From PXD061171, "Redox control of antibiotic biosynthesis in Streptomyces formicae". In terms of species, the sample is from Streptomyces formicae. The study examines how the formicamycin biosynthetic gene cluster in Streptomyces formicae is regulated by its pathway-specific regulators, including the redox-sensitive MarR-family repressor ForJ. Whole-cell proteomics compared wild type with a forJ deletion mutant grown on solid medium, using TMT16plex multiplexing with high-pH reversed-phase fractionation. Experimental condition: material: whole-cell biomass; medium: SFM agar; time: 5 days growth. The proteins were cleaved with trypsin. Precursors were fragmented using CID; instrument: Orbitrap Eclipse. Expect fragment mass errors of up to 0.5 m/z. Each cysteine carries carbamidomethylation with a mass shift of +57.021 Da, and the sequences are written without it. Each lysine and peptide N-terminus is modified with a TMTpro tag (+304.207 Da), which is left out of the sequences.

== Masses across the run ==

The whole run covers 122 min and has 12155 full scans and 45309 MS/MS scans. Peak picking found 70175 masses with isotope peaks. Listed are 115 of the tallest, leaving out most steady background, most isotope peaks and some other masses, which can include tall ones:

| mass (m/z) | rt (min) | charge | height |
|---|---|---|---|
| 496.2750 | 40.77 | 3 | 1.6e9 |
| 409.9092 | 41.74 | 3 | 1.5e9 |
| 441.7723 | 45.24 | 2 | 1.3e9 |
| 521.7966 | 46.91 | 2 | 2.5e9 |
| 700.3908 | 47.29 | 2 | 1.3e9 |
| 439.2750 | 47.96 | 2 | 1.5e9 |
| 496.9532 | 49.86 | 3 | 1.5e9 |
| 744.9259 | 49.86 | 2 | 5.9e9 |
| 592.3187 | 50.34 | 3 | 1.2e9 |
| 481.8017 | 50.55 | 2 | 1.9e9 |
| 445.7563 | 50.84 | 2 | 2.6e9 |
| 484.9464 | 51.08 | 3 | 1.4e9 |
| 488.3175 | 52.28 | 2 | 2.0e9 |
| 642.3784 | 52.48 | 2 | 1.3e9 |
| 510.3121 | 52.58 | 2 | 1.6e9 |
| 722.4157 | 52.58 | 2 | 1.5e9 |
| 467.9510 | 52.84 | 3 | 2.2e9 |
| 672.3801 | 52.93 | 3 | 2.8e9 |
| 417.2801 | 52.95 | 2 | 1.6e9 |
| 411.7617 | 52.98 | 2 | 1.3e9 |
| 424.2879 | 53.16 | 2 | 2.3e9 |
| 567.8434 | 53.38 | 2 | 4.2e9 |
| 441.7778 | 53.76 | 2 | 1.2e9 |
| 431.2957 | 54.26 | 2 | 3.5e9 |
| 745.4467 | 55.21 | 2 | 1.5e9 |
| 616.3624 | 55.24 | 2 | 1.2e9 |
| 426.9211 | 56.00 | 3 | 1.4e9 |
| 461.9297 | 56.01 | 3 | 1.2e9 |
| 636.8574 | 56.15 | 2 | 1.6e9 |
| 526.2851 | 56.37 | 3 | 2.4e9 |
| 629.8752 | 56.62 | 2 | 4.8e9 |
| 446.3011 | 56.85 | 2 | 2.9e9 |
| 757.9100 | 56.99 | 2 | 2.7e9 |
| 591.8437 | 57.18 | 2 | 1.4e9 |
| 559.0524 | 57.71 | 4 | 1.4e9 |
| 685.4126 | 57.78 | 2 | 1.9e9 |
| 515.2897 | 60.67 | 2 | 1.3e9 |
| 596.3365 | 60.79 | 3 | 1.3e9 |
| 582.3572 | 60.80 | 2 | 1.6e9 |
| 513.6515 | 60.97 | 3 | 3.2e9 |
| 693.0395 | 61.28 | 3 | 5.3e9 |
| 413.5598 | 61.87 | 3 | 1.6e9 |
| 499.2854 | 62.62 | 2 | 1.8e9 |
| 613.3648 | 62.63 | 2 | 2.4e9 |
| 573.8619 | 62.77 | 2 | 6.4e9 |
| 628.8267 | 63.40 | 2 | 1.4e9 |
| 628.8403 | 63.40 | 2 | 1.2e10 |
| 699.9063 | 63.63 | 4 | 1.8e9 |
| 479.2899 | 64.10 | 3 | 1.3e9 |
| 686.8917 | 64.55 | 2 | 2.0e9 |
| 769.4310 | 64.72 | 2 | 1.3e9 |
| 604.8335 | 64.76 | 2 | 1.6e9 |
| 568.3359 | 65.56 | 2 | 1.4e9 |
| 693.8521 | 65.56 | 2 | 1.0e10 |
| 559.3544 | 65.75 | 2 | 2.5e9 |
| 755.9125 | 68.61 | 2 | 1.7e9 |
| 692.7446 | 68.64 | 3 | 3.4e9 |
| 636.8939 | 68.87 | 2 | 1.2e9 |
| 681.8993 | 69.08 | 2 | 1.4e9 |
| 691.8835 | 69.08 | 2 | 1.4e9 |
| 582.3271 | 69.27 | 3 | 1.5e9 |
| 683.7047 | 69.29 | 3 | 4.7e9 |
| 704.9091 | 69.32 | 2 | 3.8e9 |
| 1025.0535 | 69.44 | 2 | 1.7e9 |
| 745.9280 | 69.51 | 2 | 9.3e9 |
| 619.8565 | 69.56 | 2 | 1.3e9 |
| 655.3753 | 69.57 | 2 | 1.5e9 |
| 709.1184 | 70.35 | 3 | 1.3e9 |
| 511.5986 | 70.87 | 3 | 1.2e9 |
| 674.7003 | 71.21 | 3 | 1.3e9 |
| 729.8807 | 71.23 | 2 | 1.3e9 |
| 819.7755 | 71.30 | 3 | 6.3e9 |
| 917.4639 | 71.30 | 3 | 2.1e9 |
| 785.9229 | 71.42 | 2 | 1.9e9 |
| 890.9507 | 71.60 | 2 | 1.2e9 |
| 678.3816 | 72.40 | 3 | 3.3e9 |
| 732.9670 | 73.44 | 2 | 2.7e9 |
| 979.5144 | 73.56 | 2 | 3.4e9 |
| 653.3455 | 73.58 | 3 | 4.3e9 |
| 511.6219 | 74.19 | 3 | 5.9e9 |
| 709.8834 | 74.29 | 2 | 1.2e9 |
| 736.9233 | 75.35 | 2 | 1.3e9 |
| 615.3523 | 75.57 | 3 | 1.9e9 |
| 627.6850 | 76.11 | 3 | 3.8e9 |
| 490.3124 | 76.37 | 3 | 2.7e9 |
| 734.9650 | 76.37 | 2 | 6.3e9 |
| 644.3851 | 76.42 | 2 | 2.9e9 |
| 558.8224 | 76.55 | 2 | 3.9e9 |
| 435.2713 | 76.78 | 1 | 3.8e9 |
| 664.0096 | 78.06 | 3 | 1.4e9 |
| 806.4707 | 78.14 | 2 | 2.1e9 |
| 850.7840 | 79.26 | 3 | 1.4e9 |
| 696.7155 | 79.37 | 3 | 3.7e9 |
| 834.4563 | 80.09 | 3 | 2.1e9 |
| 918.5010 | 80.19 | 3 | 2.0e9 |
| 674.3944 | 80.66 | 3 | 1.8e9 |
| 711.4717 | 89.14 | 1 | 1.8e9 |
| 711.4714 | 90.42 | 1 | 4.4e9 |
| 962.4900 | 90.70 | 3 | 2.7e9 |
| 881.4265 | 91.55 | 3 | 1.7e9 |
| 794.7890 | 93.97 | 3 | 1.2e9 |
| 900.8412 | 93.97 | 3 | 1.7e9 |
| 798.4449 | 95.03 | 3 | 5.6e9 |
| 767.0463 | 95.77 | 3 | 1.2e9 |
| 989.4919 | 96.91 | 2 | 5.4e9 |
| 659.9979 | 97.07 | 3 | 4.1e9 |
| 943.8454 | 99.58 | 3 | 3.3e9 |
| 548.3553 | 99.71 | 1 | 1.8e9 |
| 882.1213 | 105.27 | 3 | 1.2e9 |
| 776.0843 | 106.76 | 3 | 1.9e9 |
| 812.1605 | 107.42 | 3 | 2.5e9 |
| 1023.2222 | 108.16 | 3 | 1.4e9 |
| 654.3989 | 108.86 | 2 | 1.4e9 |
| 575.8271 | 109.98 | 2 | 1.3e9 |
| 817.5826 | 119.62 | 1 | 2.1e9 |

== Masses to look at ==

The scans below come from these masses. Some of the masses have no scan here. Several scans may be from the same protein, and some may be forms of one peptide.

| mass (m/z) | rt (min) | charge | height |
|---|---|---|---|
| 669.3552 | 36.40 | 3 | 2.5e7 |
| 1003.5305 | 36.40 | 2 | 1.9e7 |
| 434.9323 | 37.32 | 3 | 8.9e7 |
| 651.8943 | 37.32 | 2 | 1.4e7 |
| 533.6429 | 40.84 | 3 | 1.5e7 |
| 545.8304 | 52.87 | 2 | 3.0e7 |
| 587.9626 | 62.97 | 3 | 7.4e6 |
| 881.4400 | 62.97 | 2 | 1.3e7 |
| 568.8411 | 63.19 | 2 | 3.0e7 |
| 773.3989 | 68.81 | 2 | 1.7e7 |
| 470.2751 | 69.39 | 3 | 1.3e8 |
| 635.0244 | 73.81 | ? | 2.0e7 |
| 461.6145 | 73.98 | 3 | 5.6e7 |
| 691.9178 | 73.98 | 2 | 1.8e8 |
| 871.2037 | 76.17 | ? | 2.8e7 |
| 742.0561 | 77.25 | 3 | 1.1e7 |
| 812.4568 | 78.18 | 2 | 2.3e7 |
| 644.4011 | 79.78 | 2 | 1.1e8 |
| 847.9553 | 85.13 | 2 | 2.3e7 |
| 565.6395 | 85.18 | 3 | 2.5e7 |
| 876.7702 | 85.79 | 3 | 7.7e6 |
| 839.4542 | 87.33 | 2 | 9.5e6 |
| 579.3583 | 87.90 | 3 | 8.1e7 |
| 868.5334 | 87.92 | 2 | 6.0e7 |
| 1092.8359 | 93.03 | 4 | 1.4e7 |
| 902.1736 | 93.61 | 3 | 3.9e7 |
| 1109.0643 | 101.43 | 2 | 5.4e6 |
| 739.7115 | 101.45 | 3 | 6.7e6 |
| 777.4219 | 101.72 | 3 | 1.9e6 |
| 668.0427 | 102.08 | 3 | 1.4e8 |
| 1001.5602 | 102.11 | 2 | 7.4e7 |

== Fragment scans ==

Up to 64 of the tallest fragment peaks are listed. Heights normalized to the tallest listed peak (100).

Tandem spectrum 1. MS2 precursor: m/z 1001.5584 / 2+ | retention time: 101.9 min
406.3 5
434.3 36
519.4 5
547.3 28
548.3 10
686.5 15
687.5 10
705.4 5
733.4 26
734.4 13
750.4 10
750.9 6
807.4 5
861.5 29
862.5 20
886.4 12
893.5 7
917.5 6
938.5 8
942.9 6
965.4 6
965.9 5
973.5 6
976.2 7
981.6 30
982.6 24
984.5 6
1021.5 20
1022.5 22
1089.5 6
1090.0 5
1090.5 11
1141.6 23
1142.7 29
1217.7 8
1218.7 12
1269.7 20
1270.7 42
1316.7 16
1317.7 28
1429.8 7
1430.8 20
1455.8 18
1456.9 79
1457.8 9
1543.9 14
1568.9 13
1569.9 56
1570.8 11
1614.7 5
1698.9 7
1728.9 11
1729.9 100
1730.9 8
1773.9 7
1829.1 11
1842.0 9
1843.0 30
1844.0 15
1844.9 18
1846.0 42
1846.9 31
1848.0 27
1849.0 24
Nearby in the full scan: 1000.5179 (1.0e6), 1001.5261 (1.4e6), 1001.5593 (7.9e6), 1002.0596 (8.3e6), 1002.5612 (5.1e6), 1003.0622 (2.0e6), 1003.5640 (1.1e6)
Peak annotations: 434.3 is b1+, 981.6 is y9+, 861.5 is b4+, 547.3 is b2+, 733.4 is b3+, 1141.6 is y10+, 1021.5 is b5+, 862.5 is b4+ iso1, 1269.7 is y11+, 1455.8 is y12+, 1316.7 is b8+, 686.5 is y6+, 734.4 is b3+ iso1, 1568.9 is y13+, 1728.9 is b12+, 1090.5 is a6+, 548.3 is b2+ iso1, 1217.7 is b7+, 1429.8 is b9+, 406.3 is a1+, 519.4 is a2+, 705.4 is a3+
Leading candidate: EIWQCPVVLLADVR
Conf.: confident, 99%
Protein: GMP synthase [glutamine-hydrolyzing] (guaA, A0A291QE45)

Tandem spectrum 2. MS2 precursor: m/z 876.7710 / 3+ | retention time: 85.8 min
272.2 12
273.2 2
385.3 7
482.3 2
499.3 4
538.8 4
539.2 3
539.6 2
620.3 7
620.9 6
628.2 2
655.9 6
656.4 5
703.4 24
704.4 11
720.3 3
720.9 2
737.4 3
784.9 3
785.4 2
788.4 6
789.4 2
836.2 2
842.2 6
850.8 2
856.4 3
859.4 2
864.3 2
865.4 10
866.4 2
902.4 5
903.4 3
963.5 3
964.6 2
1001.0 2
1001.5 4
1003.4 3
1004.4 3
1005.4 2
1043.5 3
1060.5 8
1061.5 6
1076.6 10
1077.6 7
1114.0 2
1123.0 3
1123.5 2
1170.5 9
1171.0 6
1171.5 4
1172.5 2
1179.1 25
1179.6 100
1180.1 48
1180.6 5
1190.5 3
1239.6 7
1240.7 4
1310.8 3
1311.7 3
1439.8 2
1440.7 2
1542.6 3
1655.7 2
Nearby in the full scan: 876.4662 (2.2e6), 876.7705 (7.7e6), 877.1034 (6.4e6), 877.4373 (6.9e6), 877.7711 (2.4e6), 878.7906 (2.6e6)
Peak annotations: 1179.1 is b18++, 703.4 is b4+, 272.2 is y2+, 704.4 is b4+ iso1, 1076.6 is b7+, 1170.5 is b18-H2O++ or b18-NH3++, 1060.5 is y9+, 1077.6 is b7+ iso1, 1239.6 is b8+, 385.3 is y3+, 1061.5 is y9+ iso1, 788.4 is y6+, 902.4 is y7+, 1240.7 is b8+ iso1, 499.3 is y4+, 1310.8 is b9+, 1311.7 is b9+ iso1, 1043.5 is y9-NH3+, 903.4 is y7+ iso1, 720.3 is b10++, 784.9 is b11++, 1003.4 is y8+, 628.2 is y5+, 1001.0 is b15++, 789.4 is y6+ iso1, 1439.8 is b10+
Leading candidate: LDAVPYLYAEEGTNCENLPR
Conf.: confident, 99%
Protein: maltose alpha-D-glucosyltransferase (KY5_5578c, A0A291QGE8)

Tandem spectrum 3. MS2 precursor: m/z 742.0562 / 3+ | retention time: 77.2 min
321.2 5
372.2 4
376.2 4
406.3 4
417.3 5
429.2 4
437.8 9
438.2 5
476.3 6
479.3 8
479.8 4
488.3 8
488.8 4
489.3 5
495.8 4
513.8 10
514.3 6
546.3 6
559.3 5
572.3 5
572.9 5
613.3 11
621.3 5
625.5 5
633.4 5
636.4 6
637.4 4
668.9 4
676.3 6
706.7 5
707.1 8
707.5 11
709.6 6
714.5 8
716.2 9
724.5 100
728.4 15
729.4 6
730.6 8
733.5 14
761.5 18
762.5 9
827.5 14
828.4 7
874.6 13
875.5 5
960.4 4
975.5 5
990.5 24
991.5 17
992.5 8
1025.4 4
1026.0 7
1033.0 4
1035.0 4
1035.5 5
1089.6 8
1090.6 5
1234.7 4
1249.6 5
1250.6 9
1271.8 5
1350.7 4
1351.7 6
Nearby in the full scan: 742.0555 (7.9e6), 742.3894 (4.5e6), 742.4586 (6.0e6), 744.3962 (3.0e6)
Peak annotations: 990.5 is y8+, 761.5 is b5+, 991.5 is y8+ iso1, 728.4 is y6+, 733.5 is a5+, 827.5 is y7+, 874.6 is b6+, 613.3 is y5+, 437.8 is b6++, 762.5 is b5+ iso1, 488.3 is b7++, 1089.6 is y9+, 828.4 is y7+ iso1, 476.3 is y4+, 546.3 is b3+, 729.4 is y6+ iso1, 875.5 is b6+ iso1, 1090.6 is y9+ iso1, 975.5 is b7+, 625.5 is y10++, 559.3 is b8-H2O++, 633.4 is b4+, 1249.6 is y10+, 376.2 is b1+, 1234.7 is b9+, 495.8 is y8++, 1350.7 is y11+, 1025.4 is b16++
Leading candidate: AIGSQLTCVYVDHGLMR
Conf.: confident, 99%
Protein: GMP synthase [glutamine-hydrolyzing] (guaA, A0A291QE45)

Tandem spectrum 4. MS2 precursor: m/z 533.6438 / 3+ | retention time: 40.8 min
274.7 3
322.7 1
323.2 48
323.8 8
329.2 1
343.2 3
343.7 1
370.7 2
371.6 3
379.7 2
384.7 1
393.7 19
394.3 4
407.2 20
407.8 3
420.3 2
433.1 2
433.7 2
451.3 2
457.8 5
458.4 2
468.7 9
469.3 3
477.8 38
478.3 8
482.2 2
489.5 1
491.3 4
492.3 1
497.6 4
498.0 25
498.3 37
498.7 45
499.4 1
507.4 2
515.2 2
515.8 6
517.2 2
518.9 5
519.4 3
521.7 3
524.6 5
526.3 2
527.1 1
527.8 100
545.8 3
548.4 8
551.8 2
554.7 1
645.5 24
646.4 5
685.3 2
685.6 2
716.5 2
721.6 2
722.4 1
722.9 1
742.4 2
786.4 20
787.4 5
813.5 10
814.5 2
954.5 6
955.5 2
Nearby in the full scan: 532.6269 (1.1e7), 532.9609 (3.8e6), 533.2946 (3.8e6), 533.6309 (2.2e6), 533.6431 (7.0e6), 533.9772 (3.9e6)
Peak annotations: 527.8 is prec-H2O+++, 323.2 is y3++, 477.8 is b7++, 645.5 is y3+, 786.4 is b5+, 407.2 is y5++, 393.7 is b5++, 813.5 is y5+, 468.7 is b7-H2O++, 548.4 is y2+, 954.5 is b7+, 457.8 is y6++, 646.4 is y3+ iso1, 787.4 is b5+ iso1, 491.3 is b2+, 343.2 is b4++, 685.3 is b4+, 814.5 is y5+ iso1, 451.3 is y1+, 716.5 is y4+, 955.5 is b7+ iso1, 492.3 is b2+ iso1
Leading candidate: GEGHTPAPPK
Conf.: confident, 99%
Protein: Sigma-like protein (KY5_3515, A0A291QAM7)

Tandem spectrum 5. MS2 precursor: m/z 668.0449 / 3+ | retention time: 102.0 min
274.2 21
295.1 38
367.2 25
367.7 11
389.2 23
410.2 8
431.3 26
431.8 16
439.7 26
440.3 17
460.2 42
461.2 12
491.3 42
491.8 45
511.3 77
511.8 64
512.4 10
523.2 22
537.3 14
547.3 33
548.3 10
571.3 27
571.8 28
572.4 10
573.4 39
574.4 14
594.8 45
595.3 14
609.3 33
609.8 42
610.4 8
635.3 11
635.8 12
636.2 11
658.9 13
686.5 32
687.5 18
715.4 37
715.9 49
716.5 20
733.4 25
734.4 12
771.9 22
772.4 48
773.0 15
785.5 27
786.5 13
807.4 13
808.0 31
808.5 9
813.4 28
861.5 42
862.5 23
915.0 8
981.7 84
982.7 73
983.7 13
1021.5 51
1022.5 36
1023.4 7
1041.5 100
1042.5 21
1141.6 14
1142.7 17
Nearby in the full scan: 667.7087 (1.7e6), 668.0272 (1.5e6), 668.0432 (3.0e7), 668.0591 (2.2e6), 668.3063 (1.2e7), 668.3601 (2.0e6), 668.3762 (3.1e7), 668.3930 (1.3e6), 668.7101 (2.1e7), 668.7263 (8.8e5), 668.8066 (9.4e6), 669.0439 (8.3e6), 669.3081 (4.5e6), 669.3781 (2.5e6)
Same neutral mass as scan 1, in a different charge state and at about the same time. The peaks in common include that scan's b2+, b3+, b4+, b5+, y6+, y9+ and y10+.
Peak annotations: 981.7 is y9+, 1021.5 is b5+, 715.9 is b9++, 460.2 is y4+, 491.3 is y9++, 861.5 is b4+, 573.4 is y5+, 1022.5 is b5+ iso1, 547.3 is b2+, 609.3 is b7++, 686.5 is y6+, 571.3 is y10++, 785.5 is y7+, 733.4 is b3+, 862.5 is b4+ iso1, 389.2 is y3+, 771.9 is b10++, 274.2 is y2+, 687.5 is y6+ iso1, 1141.6 is y10+, 574.4 is y5+ iso1, 807.4 is b11++, 786.5 is y7+ iso1, 658.9 is b8++, 461.2 is y4+ iso1, 734.4 is b3+ iso1, 635.3 is y11++, 548.3 is b2+ iso1, 915.0 is b13++
Leading candidate: EIWQCPVVLLADVR
Conf.: confident, 99%
Protein: GMP synthase [glutamine-hydrolyzing] (guaA, A0A291QE45)

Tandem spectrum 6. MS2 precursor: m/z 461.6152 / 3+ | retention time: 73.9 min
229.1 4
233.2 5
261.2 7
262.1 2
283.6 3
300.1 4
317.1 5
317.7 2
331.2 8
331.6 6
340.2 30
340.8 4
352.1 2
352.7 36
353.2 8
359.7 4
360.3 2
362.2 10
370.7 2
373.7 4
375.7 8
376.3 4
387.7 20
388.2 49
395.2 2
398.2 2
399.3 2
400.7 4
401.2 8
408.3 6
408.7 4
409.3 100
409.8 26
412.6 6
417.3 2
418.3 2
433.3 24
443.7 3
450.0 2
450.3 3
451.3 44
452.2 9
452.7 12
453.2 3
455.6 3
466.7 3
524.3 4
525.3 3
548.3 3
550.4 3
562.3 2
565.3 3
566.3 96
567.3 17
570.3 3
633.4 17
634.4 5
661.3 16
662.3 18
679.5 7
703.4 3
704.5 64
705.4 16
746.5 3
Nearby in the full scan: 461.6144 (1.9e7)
Peak annotations: 409.3 is b5++, 566.3 is y2+, 704.5 is b4+, 451.3 is y1+, 352.7 is b4++, 340.2 is y3++, 433.3 is y1-H2O+, 662.3 is y3-NH3+, 567.3 is y2+ iso1, 633.4 is b3+, 661.3 is y3-H2O+, 705.4 is b4+ iso1, 452.2 is y1+ iso1, 375.7 is y4++, 679.5 is y3+, 634.4 is b3+ iso1, 376.3 is b1+, 548.3 is y2-H2O+, 562.3 is b2+
Leading candidate: AWAALDK
Conf.: confident, 99%
Protein: ABC transport protein BldKB (KY5_5222c, A0A291QEL2)

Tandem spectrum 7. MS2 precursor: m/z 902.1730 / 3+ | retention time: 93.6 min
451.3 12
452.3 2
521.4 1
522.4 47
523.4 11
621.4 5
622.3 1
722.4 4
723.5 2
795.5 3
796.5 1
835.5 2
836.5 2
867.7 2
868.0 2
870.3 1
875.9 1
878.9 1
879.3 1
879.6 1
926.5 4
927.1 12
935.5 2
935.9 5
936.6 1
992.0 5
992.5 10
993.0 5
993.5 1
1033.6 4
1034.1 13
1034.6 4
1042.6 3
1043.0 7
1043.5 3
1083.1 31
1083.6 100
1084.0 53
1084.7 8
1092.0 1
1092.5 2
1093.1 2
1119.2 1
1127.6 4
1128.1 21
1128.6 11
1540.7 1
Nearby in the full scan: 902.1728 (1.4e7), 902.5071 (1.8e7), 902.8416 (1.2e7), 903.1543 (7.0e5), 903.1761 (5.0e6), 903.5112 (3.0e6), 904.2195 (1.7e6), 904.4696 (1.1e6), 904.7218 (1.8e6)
Peak annotations: 1083.6 is b17-H2O++, 522.4 is y2+, 1128.1 is b18++, 451.3 is y1+, 523.4 is y2+ iso1, 992.5 is b15++, 1043.0 is b16++, 621.4 is y3+, 935.9 is b14++, 1033.6 is b16-H2O++, 722.4 is y4+, 926.5 is b14-H2O++, 795.5 is b4+, 835.5 is y5+, 723.5 is y4+ iso1, 452.3 is y1+ iso1, 622.3 is y3+ iso1, 796.5 is b4+ iso1
Leading candidate: IFTEPQQGATYDTLLTVAK
Conf.: fairly confident, 90%
Protein: Putative monooxygenase (KY5_6098, A0A291QHX8)

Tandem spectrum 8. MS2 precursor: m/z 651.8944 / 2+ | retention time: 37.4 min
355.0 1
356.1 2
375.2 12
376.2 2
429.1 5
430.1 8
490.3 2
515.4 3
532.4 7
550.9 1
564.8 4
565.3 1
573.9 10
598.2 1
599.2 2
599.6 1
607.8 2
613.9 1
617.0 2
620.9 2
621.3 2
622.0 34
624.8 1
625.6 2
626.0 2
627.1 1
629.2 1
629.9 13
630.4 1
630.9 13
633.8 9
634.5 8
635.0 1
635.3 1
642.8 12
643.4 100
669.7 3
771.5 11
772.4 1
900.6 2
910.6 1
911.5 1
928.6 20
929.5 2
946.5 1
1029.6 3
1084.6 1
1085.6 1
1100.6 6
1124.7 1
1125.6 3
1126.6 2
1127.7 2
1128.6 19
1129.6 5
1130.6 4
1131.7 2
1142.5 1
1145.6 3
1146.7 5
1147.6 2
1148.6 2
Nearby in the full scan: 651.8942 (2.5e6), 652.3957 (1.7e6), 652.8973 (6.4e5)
Peak annotations: 928.6 is b6+, 1128.6 is b8+, 642.8 is prec-H2O++, 375.2 is y3+, 771.5 is y7+, 532.4 is b2+, 1100.6 is a8+, 1129.6 is b8+ iso1, 564.8 is b8++, 1029.6 is b7+, 515.4 is b2-NH3+, 929.5 is b6+ iso1, 772.4 is y7+ iso1
Leading candidate: ARPVAETVR
Conf.: confident, 98%
Protein: Putative reductase (KY5_2208, A0A291Q6T4)

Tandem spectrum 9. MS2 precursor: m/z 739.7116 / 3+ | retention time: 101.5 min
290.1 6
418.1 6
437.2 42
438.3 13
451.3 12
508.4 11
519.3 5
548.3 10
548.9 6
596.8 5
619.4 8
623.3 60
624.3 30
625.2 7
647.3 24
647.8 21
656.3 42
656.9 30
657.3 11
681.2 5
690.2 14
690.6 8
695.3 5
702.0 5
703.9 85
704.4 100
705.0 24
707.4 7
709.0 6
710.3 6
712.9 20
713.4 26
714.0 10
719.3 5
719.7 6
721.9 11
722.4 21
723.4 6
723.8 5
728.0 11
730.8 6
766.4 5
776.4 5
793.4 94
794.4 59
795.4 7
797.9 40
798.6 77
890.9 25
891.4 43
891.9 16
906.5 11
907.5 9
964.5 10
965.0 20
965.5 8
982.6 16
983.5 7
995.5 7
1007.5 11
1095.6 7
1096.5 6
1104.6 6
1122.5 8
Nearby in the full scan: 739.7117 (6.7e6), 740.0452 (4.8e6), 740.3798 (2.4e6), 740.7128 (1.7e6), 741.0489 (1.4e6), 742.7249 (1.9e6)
Peak annotations: 793.4 is y6+, 703.9 is b10-H2O++, 623.3 is y4+, 794.4 is y6+ iso1, 891.4 is b13++, 437.2 is y3+, 656.3 is b9++, 797.9 is b12++, 624.3 is y4+ iso1, 647.3 is b9-H2O++, 712.9 is b10++, 982.6 is b6+, 438.3 is y3+ iso1, 906.5 is y7+, 1007.5 is y8+, 548.3 is b7++, 964.5 is b14++ or b6-H2O+, 1122.5 is y9+, 1095.6 is b7+, 983.5 is b6+ iso1, 1104.6 is y9-H2O+, 290.1 is y2+, 1096.5 is b7+ iso1, 418.1 is b1+, 766.4 is b4+, 519.3 is b2+, 596.8 is b8-H2O++, 776.4 is y6-NH3+, 719.3 is y5-NH3+
Leading candidate: ITSCTDLDTLGLWFDR
Conf.: confident, 99%
Protein: Transposase (putative) YhgA-like domain-containing protein (KY5_3642c, A0A291QA41)

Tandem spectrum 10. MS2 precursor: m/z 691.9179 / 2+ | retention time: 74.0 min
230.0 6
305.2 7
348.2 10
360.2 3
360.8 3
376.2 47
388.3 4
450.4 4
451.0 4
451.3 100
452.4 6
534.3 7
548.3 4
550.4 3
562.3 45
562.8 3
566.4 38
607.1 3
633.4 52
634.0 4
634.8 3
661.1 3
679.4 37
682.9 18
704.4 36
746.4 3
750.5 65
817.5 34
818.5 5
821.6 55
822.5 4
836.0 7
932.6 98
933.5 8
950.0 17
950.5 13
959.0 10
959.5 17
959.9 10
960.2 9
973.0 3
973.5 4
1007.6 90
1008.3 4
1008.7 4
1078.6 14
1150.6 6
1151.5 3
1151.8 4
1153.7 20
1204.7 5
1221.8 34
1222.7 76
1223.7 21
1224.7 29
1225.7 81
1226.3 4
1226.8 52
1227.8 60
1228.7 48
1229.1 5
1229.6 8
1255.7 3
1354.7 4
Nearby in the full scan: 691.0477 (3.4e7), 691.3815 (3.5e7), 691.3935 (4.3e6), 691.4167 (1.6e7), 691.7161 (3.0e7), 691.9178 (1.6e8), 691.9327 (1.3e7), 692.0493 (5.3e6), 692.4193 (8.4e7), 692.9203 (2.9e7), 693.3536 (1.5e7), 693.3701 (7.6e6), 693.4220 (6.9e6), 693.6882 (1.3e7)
Same neutral mass as scan 6, at another charge and at about the same time. Shared peaks include that scan's b1+, b2+, b3+, b4+, y1+, y2+ and y3+.
Peak annotations: 451.3 is y1+, 932.6 is b6+, 1007.6 is y6+, 750.5 is y4+, 821.6 is y5+, 633.4 is b3+, 376.2 is b1+, 562.3 is b2+, 566.4 is y2+, 679.4 is y3+, 704.4 is b4+, 817.5 is b5+, 682.9 is prec-H2O++, 348.2 is a1+, 933.5 is b6+ iso1, 534.3 is a2+, 452.4 is y1+ iso1, 818.5 is b5+ iso1, 548.3 is y2-H2O+, 822.5 is y5+ iso1
Leading candidate: AWAALDK
Conf.: confident, 99%
Protein: ABC transport protein BldKB (KY5_5222c, A0A291QEL2)

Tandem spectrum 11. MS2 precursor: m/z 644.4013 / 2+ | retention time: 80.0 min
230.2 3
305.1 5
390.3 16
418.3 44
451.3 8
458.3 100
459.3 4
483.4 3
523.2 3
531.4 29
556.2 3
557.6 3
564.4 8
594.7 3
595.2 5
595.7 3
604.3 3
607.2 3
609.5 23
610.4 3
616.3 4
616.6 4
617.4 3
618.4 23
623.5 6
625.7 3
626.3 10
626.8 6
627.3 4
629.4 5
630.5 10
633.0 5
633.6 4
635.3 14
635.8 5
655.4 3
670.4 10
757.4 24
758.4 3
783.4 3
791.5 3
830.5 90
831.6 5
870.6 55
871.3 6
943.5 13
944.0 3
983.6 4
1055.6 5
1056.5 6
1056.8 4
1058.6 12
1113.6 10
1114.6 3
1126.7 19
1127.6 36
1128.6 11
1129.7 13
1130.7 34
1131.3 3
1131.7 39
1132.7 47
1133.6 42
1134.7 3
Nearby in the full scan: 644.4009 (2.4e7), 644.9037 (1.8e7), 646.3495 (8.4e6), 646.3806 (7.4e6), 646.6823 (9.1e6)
Peak annotations: 458.3 is y4+, 830.5 is b5+, 870.6 is y8+, 418.3 is b1+, 531.4 is b2+, 757.4 is y7+, 618.4 is b3+, 390.3 is a1+, 635.3 is prec-H2O++, 943.5 is b6+, 670.4 is y6+, 1113.6 is b8+, 1056.5 is b7+, 831.6 is b5+ iso1, 459.3 is y4+ iso1, 1114.6 is b8+ iso1, 556.2 is y5-NH3+, 758.4 is y7+ iso1
Leading candidate: ILSPDIIGR
Conf.: confident, 99%
Protein: ABC transport protein BldKB (KY5_5222c, A0A291QEL2)

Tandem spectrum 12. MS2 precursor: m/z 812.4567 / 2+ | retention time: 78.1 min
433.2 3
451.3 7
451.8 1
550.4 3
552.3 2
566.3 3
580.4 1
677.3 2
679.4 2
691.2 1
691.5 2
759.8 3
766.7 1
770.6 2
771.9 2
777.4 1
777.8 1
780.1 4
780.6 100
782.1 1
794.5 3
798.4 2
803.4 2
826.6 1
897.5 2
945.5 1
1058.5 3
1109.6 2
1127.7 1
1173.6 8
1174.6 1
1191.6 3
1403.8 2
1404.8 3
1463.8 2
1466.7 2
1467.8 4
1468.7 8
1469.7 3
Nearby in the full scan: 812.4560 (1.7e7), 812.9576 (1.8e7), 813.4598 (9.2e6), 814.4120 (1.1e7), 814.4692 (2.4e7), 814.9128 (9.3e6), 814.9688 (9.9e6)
Peak annotations: 780.6 is b4-H2O+, 1173.6 is b7+ or y7-H2O+, 451.3 is y1+, 566.3 is y2+, 1058.5 is b6+, 1191.6 is y7+, 433.2 is b1+, 798.4 is b4+, 803.4 is prec-H2O++, 679.4 is y3+, 945.5 is b5+
Leading candidate: QFM(ox)AFIDK
Conf.: confident, 99%
Protein: Lipoprotein, putative (KY5_1926, A0A291Q681)

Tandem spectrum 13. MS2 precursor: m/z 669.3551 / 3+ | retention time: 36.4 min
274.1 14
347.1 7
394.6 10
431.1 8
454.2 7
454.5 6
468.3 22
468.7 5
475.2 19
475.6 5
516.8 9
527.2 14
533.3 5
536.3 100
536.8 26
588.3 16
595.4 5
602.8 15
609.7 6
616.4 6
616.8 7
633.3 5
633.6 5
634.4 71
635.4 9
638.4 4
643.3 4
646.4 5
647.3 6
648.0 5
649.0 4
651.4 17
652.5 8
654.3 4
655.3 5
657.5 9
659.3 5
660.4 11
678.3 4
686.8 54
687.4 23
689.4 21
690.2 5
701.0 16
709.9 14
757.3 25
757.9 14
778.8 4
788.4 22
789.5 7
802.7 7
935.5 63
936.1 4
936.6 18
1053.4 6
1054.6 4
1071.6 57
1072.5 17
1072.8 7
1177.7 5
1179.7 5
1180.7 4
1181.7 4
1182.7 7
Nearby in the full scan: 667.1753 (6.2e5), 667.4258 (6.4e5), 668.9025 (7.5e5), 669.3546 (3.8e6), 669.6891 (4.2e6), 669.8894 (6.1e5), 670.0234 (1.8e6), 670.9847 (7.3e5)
Peak annotations: 536.3 is y10++, 634.4 is b3+, 935.5 is b6+, 1071.6 is y10+, 686.8 is y13++, 757.3 is b12-H2O++, 788.4 is b5+, 468.3 is b6++, 689.4 is y6+, 475.2 is y4+, 1072.5 is y10+ iso1, 588.3 is y5+, 701.0 is b11-H2O++, 602.8 is b9++, 709.9 is b11++, 516.8 is b7++, 635.4 is b3+ iso1, 347.1 is y3+, 789.5 is b5+ iso1, 616.4 is b3-H2O+, 533.3 is b2+, 659.3 is b10++, 638.4 is y12++
Leading candidate: EVTPGFPDGLTIQDGR
Conf.: confident, 99%
Protein: Lipoprotein, putative (KY5_1926, A0A291Q681)

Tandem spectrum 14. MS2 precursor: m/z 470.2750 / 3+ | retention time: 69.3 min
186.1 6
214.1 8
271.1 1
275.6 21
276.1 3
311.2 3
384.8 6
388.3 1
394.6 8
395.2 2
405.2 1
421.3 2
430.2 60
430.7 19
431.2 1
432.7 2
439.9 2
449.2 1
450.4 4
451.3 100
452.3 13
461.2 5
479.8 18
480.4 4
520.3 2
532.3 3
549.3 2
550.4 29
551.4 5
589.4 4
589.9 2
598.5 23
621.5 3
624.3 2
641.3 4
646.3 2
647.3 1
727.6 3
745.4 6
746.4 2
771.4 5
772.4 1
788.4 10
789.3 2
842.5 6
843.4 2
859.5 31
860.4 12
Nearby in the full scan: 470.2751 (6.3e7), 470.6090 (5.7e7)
Peak annotations: 451.3 is y1+, 275.6 is b2++, 430.7 is y6++, 842.5 is y6-H2O+, 843.4 is y6-H2O+ iso1
Leading candidate: M(ox)PAGPSPK
Conf.: fairly confident, 95%
Protein: NADH-ubiquinone oxidoreductase chain M (KY5_4757, A0A291QEB5)

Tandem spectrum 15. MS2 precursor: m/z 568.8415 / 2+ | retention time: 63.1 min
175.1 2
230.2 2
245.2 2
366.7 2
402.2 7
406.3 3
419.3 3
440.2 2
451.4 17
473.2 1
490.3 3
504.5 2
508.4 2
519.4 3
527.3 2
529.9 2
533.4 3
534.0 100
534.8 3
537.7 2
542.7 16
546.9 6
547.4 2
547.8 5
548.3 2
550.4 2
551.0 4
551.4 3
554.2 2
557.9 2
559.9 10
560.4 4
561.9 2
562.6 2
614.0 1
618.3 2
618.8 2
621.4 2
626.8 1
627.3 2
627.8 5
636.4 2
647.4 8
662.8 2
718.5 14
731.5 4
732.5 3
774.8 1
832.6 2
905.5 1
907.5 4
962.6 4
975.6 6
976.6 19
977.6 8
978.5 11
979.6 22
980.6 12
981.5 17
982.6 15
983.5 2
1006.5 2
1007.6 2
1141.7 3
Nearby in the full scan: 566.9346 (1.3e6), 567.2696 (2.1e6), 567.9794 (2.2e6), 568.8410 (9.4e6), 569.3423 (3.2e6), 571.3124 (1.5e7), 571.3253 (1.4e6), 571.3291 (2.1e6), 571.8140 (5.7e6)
Peak annotations: 718.5 is b4+, 559.9 is prec-H2O++, 647.4 is b3+, 402.2 is y3-NH3+, 962.6 is b6+, 731.5 is y6+, 419.3 is y3+, 406.3 is b1+, 519.4 is b2+, 490.3 is y4+, 175.1 is y1+
Leading candidate: TLQAPFR
Conf.: fairly confident, 90%
Protein: Helicase-like (KY5_6034, A0A291QHH6)

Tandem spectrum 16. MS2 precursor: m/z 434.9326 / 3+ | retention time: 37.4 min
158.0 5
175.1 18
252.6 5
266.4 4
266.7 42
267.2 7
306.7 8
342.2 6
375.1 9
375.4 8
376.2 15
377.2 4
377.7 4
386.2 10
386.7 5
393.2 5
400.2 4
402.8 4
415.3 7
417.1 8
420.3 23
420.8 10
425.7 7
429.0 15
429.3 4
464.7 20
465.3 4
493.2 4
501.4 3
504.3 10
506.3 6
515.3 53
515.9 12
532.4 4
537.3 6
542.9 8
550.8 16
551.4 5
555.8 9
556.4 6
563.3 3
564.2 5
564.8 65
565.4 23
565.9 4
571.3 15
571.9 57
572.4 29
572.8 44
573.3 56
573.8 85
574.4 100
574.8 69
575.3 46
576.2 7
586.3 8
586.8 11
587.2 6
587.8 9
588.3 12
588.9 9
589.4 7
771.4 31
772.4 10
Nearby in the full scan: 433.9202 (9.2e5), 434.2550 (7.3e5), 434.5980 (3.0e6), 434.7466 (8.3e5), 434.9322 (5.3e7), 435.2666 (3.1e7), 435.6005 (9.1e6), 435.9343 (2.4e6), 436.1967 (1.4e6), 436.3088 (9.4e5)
Same neutral mass as scan 8, in a different charge state and at about the same time. Shared peaks include scan 8's b2+, b8++, y3+ and y7+.
Peak annotations: 564.8 is b8++, 515.3 is b7++, 266.7 is b2++, 771.4 is y7+, 464.7 is b6++ or y8++, 175.1 is y1+, 376.2 is b1+, 429.0 is prec-H2O+++, 772.4 is y7+ iso1, 504.3 is y4+, 386.2 is y7++, 555.8 is b8-H2O++, 375.4 is y3+, 252.6 is y4++, 400.2 is b5++, 532.4 is b2+
Leading candidate: ARPVAETVR
Conf.: confident, 99%
Protein: Putative reductase (KY5_2208, A0A291Q6T4)

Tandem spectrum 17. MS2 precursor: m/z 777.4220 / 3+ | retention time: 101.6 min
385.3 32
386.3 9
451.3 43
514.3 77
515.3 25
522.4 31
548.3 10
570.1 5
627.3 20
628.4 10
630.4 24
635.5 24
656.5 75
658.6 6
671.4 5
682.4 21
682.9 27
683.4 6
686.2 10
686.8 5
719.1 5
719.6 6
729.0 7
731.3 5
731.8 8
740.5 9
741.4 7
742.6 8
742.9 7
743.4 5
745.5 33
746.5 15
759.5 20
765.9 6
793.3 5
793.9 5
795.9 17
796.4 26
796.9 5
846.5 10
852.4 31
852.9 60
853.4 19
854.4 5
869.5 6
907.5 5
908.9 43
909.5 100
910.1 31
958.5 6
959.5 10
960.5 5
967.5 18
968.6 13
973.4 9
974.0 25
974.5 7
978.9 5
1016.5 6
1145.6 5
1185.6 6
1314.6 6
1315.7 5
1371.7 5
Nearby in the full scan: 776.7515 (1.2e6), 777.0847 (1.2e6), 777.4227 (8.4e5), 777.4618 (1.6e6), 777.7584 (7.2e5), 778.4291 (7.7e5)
Peak annotations: 514.3 is y4+, 852.9 is b13++, 908.9 is b14++, 745.5 is b5+, 385.3 is y3+, 796.4 is b12++, 974.0 is b15++, 515.3 is y4+ iso1, 627.3 is y5+, 746.5 is b5+ iso1, 628.4 is y5+ iso1, 386.3 is y3+ iso1, 740.5 is y6+, 1016.5 is y8+, 869.5 is y7+, 1185.6 is b9+, 1314.6 is b10+, 731.3 is b11++, 1145.6 is y9+, 1315.7 is b10+ iso1
Leading candidate: NVGGLPDDIEFELIEPLR
Conf.: fairly confident, 90%
Protein: GMP synthase [glutamine-hydrolyzing] (guaA, A0A291QE45)

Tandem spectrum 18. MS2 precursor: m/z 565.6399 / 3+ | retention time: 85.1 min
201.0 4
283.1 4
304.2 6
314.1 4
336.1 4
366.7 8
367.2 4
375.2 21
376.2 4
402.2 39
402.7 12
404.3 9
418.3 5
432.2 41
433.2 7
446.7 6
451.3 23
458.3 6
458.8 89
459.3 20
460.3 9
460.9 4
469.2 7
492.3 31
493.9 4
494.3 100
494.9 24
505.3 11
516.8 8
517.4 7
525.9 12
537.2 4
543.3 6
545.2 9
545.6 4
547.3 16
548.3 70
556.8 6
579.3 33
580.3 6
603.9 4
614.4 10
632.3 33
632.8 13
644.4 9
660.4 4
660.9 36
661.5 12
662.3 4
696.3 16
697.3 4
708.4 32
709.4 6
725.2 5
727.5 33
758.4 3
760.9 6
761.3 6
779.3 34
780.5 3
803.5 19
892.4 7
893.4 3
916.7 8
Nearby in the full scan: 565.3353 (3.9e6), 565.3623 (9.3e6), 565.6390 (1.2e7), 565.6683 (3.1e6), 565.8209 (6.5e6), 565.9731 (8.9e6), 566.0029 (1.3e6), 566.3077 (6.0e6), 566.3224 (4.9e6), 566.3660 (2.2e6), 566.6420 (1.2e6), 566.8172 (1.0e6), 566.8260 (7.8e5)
Peak annotations: 494.3 is b8++, 458.8 is b7++, 548.3 is b3+, 432.2 is y4+, 660.9 is b11++, 779.3 is y7+, 579.3 is y5+, 632.3 is b10++, 708.4 is y6+, 375.2 is y3+, 803.5 is b6+, 696.3 is b12++, 661.5 is b4+, 366.7 is b5++, 916.7 is b7+, 433.2 is y4+ iso1, 892.4 is y8+, 580.3 is y5+ iso1, 446.7 is y8++, 304.2 is y2+, 760.9 is b13++, 709.4 is y6+ iso1, 376.2 is y3+ iso1, 662.3 is b4+ iso1, 893.4 is y8+ iso1, 780.5 is y7+ iso1
Leading candidate: GGELAALAEFGAER
Conf.: confident, 99%
Protein: Putative reductase (KY5_2208, A0A291Q6T4)

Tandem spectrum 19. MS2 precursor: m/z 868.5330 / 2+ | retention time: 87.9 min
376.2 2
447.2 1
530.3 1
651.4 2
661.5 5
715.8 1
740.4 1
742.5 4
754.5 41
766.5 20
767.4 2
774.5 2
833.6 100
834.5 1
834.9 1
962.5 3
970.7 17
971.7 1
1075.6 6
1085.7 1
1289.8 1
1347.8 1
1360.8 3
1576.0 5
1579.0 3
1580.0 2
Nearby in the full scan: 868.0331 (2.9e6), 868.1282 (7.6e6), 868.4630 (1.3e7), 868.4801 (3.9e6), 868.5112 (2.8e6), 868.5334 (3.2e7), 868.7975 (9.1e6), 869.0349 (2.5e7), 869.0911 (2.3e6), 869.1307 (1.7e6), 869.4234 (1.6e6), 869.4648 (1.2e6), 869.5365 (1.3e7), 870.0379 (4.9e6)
Peak annotations: 754.5 is b9++, 766.5 is b5+, 970.7 is y6+, 1075.6 is b8+, 661.5 is y3+, 1360.8 is y10+, 962.5 is b7+, 767.4 is b5+ iso1, 376.2 is b1+, 774.5 is y4+, 651.4 is b4+, 971.7 is y6+ iso1
Leading candidate: AAGFDPVIKPL
Conf.: confident, 99%
Protein: ABC transport protein BldKB (KY5_5222c, A0A291QEL2)

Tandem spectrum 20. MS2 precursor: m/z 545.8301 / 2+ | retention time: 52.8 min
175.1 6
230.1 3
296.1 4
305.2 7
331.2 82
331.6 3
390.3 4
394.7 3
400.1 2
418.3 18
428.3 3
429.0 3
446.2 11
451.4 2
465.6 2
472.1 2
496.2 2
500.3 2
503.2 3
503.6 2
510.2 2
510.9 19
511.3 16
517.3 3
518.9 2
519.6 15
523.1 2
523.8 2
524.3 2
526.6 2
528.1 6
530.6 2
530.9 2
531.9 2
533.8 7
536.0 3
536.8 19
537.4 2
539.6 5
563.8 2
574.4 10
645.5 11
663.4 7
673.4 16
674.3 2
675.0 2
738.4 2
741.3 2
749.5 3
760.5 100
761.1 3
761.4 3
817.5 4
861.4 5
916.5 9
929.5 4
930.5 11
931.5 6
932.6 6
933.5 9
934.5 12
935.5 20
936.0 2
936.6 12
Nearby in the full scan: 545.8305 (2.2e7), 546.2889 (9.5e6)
Peak annotations: 760.5 is b5+, 331.2 is y3+, 536.8 is prec-H2O++, 418.3 is b1+, 673.4 is y7+, 645.5 is b4+, 446.2 is y4+, 574.4 is b3+, 916.5 is b7+, 175.1 is y1+, 390.3 is a1+, 817.5 is b6+, 428.3 is y4-H2O+, 674.3 is y7+ iso1
Leading candidate: LVGADGVR
Conf.: confident, 99%
Protein: Helicase-like (KY5_6034, A0A291QHH6)

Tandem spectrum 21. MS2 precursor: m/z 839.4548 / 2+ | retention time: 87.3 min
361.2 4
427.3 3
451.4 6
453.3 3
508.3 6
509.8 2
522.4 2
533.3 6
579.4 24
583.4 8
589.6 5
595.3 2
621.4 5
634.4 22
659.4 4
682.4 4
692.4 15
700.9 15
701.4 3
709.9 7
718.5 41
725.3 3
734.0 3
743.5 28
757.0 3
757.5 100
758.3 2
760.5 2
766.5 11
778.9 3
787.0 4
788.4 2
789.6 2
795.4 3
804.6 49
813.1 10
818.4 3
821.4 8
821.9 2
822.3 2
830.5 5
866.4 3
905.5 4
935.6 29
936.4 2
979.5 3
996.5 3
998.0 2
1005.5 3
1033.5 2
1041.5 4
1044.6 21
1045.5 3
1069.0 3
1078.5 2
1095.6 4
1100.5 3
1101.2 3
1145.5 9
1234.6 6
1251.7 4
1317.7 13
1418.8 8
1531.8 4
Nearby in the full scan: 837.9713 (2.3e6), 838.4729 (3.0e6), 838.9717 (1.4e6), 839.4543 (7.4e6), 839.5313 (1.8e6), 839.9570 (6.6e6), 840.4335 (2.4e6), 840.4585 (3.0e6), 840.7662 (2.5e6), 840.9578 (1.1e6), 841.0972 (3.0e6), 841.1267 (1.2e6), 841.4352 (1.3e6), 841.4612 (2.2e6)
Against scan 13, the neutral mass is about 328.15 Da lighter. Shared peaks include that scan's b2+, b3+, b5+ and b6+. Shifted by that mass: that scan's y6+ to 361.2 (y3+ here), y10+ to 743.5 (y7+ here).
Peak annotations: 935.6 is b6+, 743.5 is y7+, 634.4 is b3+, 1044.6 is y10+, 1317.7 is b10+, 1145.5 is y11+, 1418.8 is b11+, 533.3 is b2+, 830.5 is prec-H2O++, 1531.8 is b12+, 361.2 is y3+, 1045.5 is y10+ iso1, 725.3 is y7-H2O+, 760.5 is a5+, 788.4 is b5+, 936.4 is b6+ iso1
Leading candidate: EVTPGFPDGLTIQ
Conf.: confident, 99%
Protein: Lipoprotein, putative (KY5_1926, A0A291Q681)

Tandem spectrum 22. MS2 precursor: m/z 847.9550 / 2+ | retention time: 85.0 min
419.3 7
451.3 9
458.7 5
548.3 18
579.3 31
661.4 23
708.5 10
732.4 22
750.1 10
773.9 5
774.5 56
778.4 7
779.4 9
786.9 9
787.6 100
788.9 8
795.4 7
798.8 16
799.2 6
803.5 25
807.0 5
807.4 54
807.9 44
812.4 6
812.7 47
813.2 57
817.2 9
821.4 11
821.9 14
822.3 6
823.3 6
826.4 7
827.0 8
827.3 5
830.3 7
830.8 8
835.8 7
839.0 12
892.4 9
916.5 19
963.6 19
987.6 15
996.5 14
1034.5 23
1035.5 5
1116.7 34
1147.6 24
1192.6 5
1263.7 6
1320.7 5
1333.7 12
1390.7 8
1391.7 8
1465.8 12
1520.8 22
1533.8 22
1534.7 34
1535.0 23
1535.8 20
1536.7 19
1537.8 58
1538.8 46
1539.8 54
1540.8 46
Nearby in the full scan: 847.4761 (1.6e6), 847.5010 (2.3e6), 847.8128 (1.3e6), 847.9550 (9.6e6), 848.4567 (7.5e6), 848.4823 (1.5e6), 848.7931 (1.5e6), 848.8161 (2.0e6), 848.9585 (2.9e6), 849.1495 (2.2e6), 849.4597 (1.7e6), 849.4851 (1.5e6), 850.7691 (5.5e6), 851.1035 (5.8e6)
The same neutral mass as scan 18, at another charge and at about the same time. The peaks in common include that scan's b3+, b4+, b6+, b7+, y5+, y6+, y7+ and y8+.
Peak annotations: 1116.7 is b9+, 579.3 is y5+, 803.5 is b6+, 1147.6 is y11+, 1034.5 is y10+, 661.4 is b4+, 732.4 is b5+, 1520.8 is b13+, 916.5 is b7+, 963.6 is y9+, 548.3 is b3+, 987.6 is b8+, 839.0 is prec-H2O++, 1333.7 is y13+, 708.5 is y6+, 779.4 is y7+, 892.4 is y8+, 1391.7 is b12+, 419.3 is b2+, 1263.7 is b10+, 1320.7 is b11+, 1035.5 is y10+ iso1
Leading candidate: GGELAALAEFGAER
Conf.: confident, 99%
Protein: Putative reductase (KY5_2208, A0A291Q6T4)

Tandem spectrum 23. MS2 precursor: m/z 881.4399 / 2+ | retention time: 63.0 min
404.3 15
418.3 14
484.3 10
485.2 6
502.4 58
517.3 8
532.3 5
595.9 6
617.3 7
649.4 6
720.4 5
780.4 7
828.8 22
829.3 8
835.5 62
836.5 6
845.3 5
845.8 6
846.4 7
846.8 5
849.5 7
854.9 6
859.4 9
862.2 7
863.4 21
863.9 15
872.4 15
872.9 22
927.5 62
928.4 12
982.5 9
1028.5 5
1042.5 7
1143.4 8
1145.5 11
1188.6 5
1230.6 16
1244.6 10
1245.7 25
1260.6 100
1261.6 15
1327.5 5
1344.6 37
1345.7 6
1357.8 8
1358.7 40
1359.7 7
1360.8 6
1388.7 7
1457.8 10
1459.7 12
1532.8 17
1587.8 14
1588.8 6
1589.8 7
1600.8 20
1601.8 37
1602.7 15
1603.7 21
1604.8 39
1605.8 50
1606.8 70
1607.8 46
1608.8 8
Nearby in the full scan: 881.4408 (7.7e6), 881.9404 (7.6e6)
Peak annotations: 1260.6 is b8+, 835.5 is b5+, 927.5 is y7+, 502.4 is y4+, 1344.6 is y11+, 1230.6 is y10+, 1261.6 is b8+ iso1, 872.4 is prec-H2O++, 418.3 is b1+, 1587.8 is b11+, 1459.7 is b10+, 928.4 is y7+ iso1, 1145.5 is b7+, 484.3 is y4-H2O+, 982.5 is b6+, 1143.4 is y9+, 780.4 is y6+, 1042.5 is y8+, 617.3 is y5+, 1388.7 is b9+, 1588.8 is b11+ iso1, 836.5 is b5+ iso1, 1345.7 is y11+ iso1, 532.3 is b2+, 1327.5 is y11-NH3+, 720.4 is b4+
Leading candidate: LNSTDFYDQAQR
Conf.: confident, 99%
Protein: ABC transport protein BldKB (KY5_5222c, A0A291QEL2)

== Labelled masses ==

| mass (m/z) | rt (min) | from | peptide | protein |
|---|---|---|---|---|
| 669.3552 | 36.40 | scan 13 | EVTPGFPDGLTIQDGR | Lipoprotein, putative (A0A291Q681) |
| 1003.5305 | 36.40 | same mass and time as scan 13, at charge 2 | EVTPGFPDGLTIQDGR | Lipoprotein, putative (A0A291Q681) |
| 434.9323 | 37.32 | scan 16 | ARPVAETVR | Putative reductase (A0A291Q6T4) |
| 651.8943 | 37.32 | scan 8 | ARPVAETVR | Putative reductase (A0A291Q6T4) |
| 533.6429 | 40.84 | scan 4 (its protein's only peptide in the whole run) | GEGHTPAPPK | Sigma-like protein (A0A291QAM7) (rests on one peptide) |
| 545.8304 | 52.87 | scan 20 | LVGADGVR | Helicase-like (A0A291QHH6) |
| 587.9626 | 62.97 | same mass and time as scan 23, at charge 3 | LNSTDFYDQAQR | ABC transport protein BldKB (A0A291QEL2) |
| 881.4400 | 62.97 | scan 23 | LNSTDFYDQAQR | ABC transport protein BldKB (A0A291QEL2) |
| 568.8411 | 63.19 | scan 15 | TLQAPFR | Helicase-like (A0A291QHH6) |
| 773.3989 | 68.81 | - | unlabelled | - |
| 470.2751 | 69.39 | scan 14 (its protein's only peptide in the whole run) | M(ox)PAGPSPK | NADH-ubiquinone oxidoreductase chain M (A0A291QEB5) (rests on one peptide) |
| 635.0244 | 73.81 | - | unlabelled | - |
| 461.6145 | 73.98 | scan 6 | AWAALDK | ABC transport protein BldKB (A0A291QEL2) |
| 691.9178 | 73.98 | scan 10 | AWAALDK | ABC transport protein BldKB (A0A291QEL2) |
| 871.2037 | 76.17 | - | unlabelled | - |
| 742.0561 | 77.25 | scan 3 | AIGSQLTCVYVDHGLMR | guaA |
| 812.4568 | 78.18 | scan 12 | QFM(ox)AFIDK | Lipoprotein, putative (A0A291Q681) |
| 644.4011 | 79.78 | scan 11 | ILSPDIIGR | ABC transport protein BldKB (A0A291QEL2) |
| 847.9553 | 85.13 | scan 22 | GGELAALAEFGAER | Putative reductase (A0A291Q6T4) |
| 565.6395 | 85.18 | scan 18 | GGELAALAEFGAER | Putative reductase (A0A291Q6T4) |
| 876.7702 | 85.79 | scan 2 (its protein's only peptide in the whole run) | LDAVPYLYAEEGTNCENLPR | maltose alpha-D-glucosyltransferase (A0A291QGE8) (rests on one peptide) |
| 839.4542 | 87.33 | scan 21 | EVTPGFPDGLTIQ | Lipoprotein, putative (A0A291Q681) |
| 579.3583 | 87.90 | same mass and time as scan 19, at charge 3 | AAGFDPVIKPL | ABC transport protein BldKB (A0A291QEL2) |
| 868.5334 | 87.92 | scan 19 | AAGFDPVIKPL | ABC transport protein BldKB (A0A291QEL2) |
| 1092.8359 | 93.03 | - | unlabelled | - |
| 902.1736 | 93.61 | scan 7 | IFTEPQQGATYDTLLTVAK | Putative monooxygenase (A0A291QHX8) |
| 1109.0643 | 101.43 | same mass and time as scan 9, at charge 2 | ITSCTDLDTLGLWFDR | Transposase (putative) YhgA-like domain-containing protein (A0A291QA41) |
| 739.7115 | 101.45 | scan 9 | ITSCTDLDTLGLWFDR | Transposase (putative) YhgA-like domain-containing protein (A0A291QA41) |
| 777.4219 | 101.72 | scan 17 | NVGGLPDDIEFELIEPLR | guaA |
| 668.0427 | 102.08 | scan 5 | EIWQCPVVLLADVR | guaA |
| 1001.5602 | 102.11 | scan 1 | EIWQCPVVLLADVR | guaA |

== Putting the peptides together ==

- Scans 1, 3, 5 and 17: 3 peptides of GMP synthase [glutamine-hydrolyzing] (guaA, A0A291QE45). These scans cover residues 247-263, 360-377 and 443-456 of its 526 residues.
- Scans 6, 10, 11, 19 and 23: 4 peptides of ABC transport protein BldKB (KY5_5222c, A0A291QEL2). These scans cover residues 391-399, 455-476 and 542-548 of its 594 residues.
- Scans 8, 16, 18 and 22: 2 peptides of Putative reductase (KY5_2208, A0A291Q6T4). These scans cover residues 131-144 and 287-295 of its 330 residues.
- Scans 12, 13 and 21: 3 peptides of Lipoprotein, putative (KY5_1926, A0A291Q681). These scans cover residues 78-101 of its 162 residues.
- Scans 15 and 20: 2 peptides of Helicase-like (KY5_6034, A0A291QHH6). These scans cover residues 132-138 and 892-899 of its 1081 residues.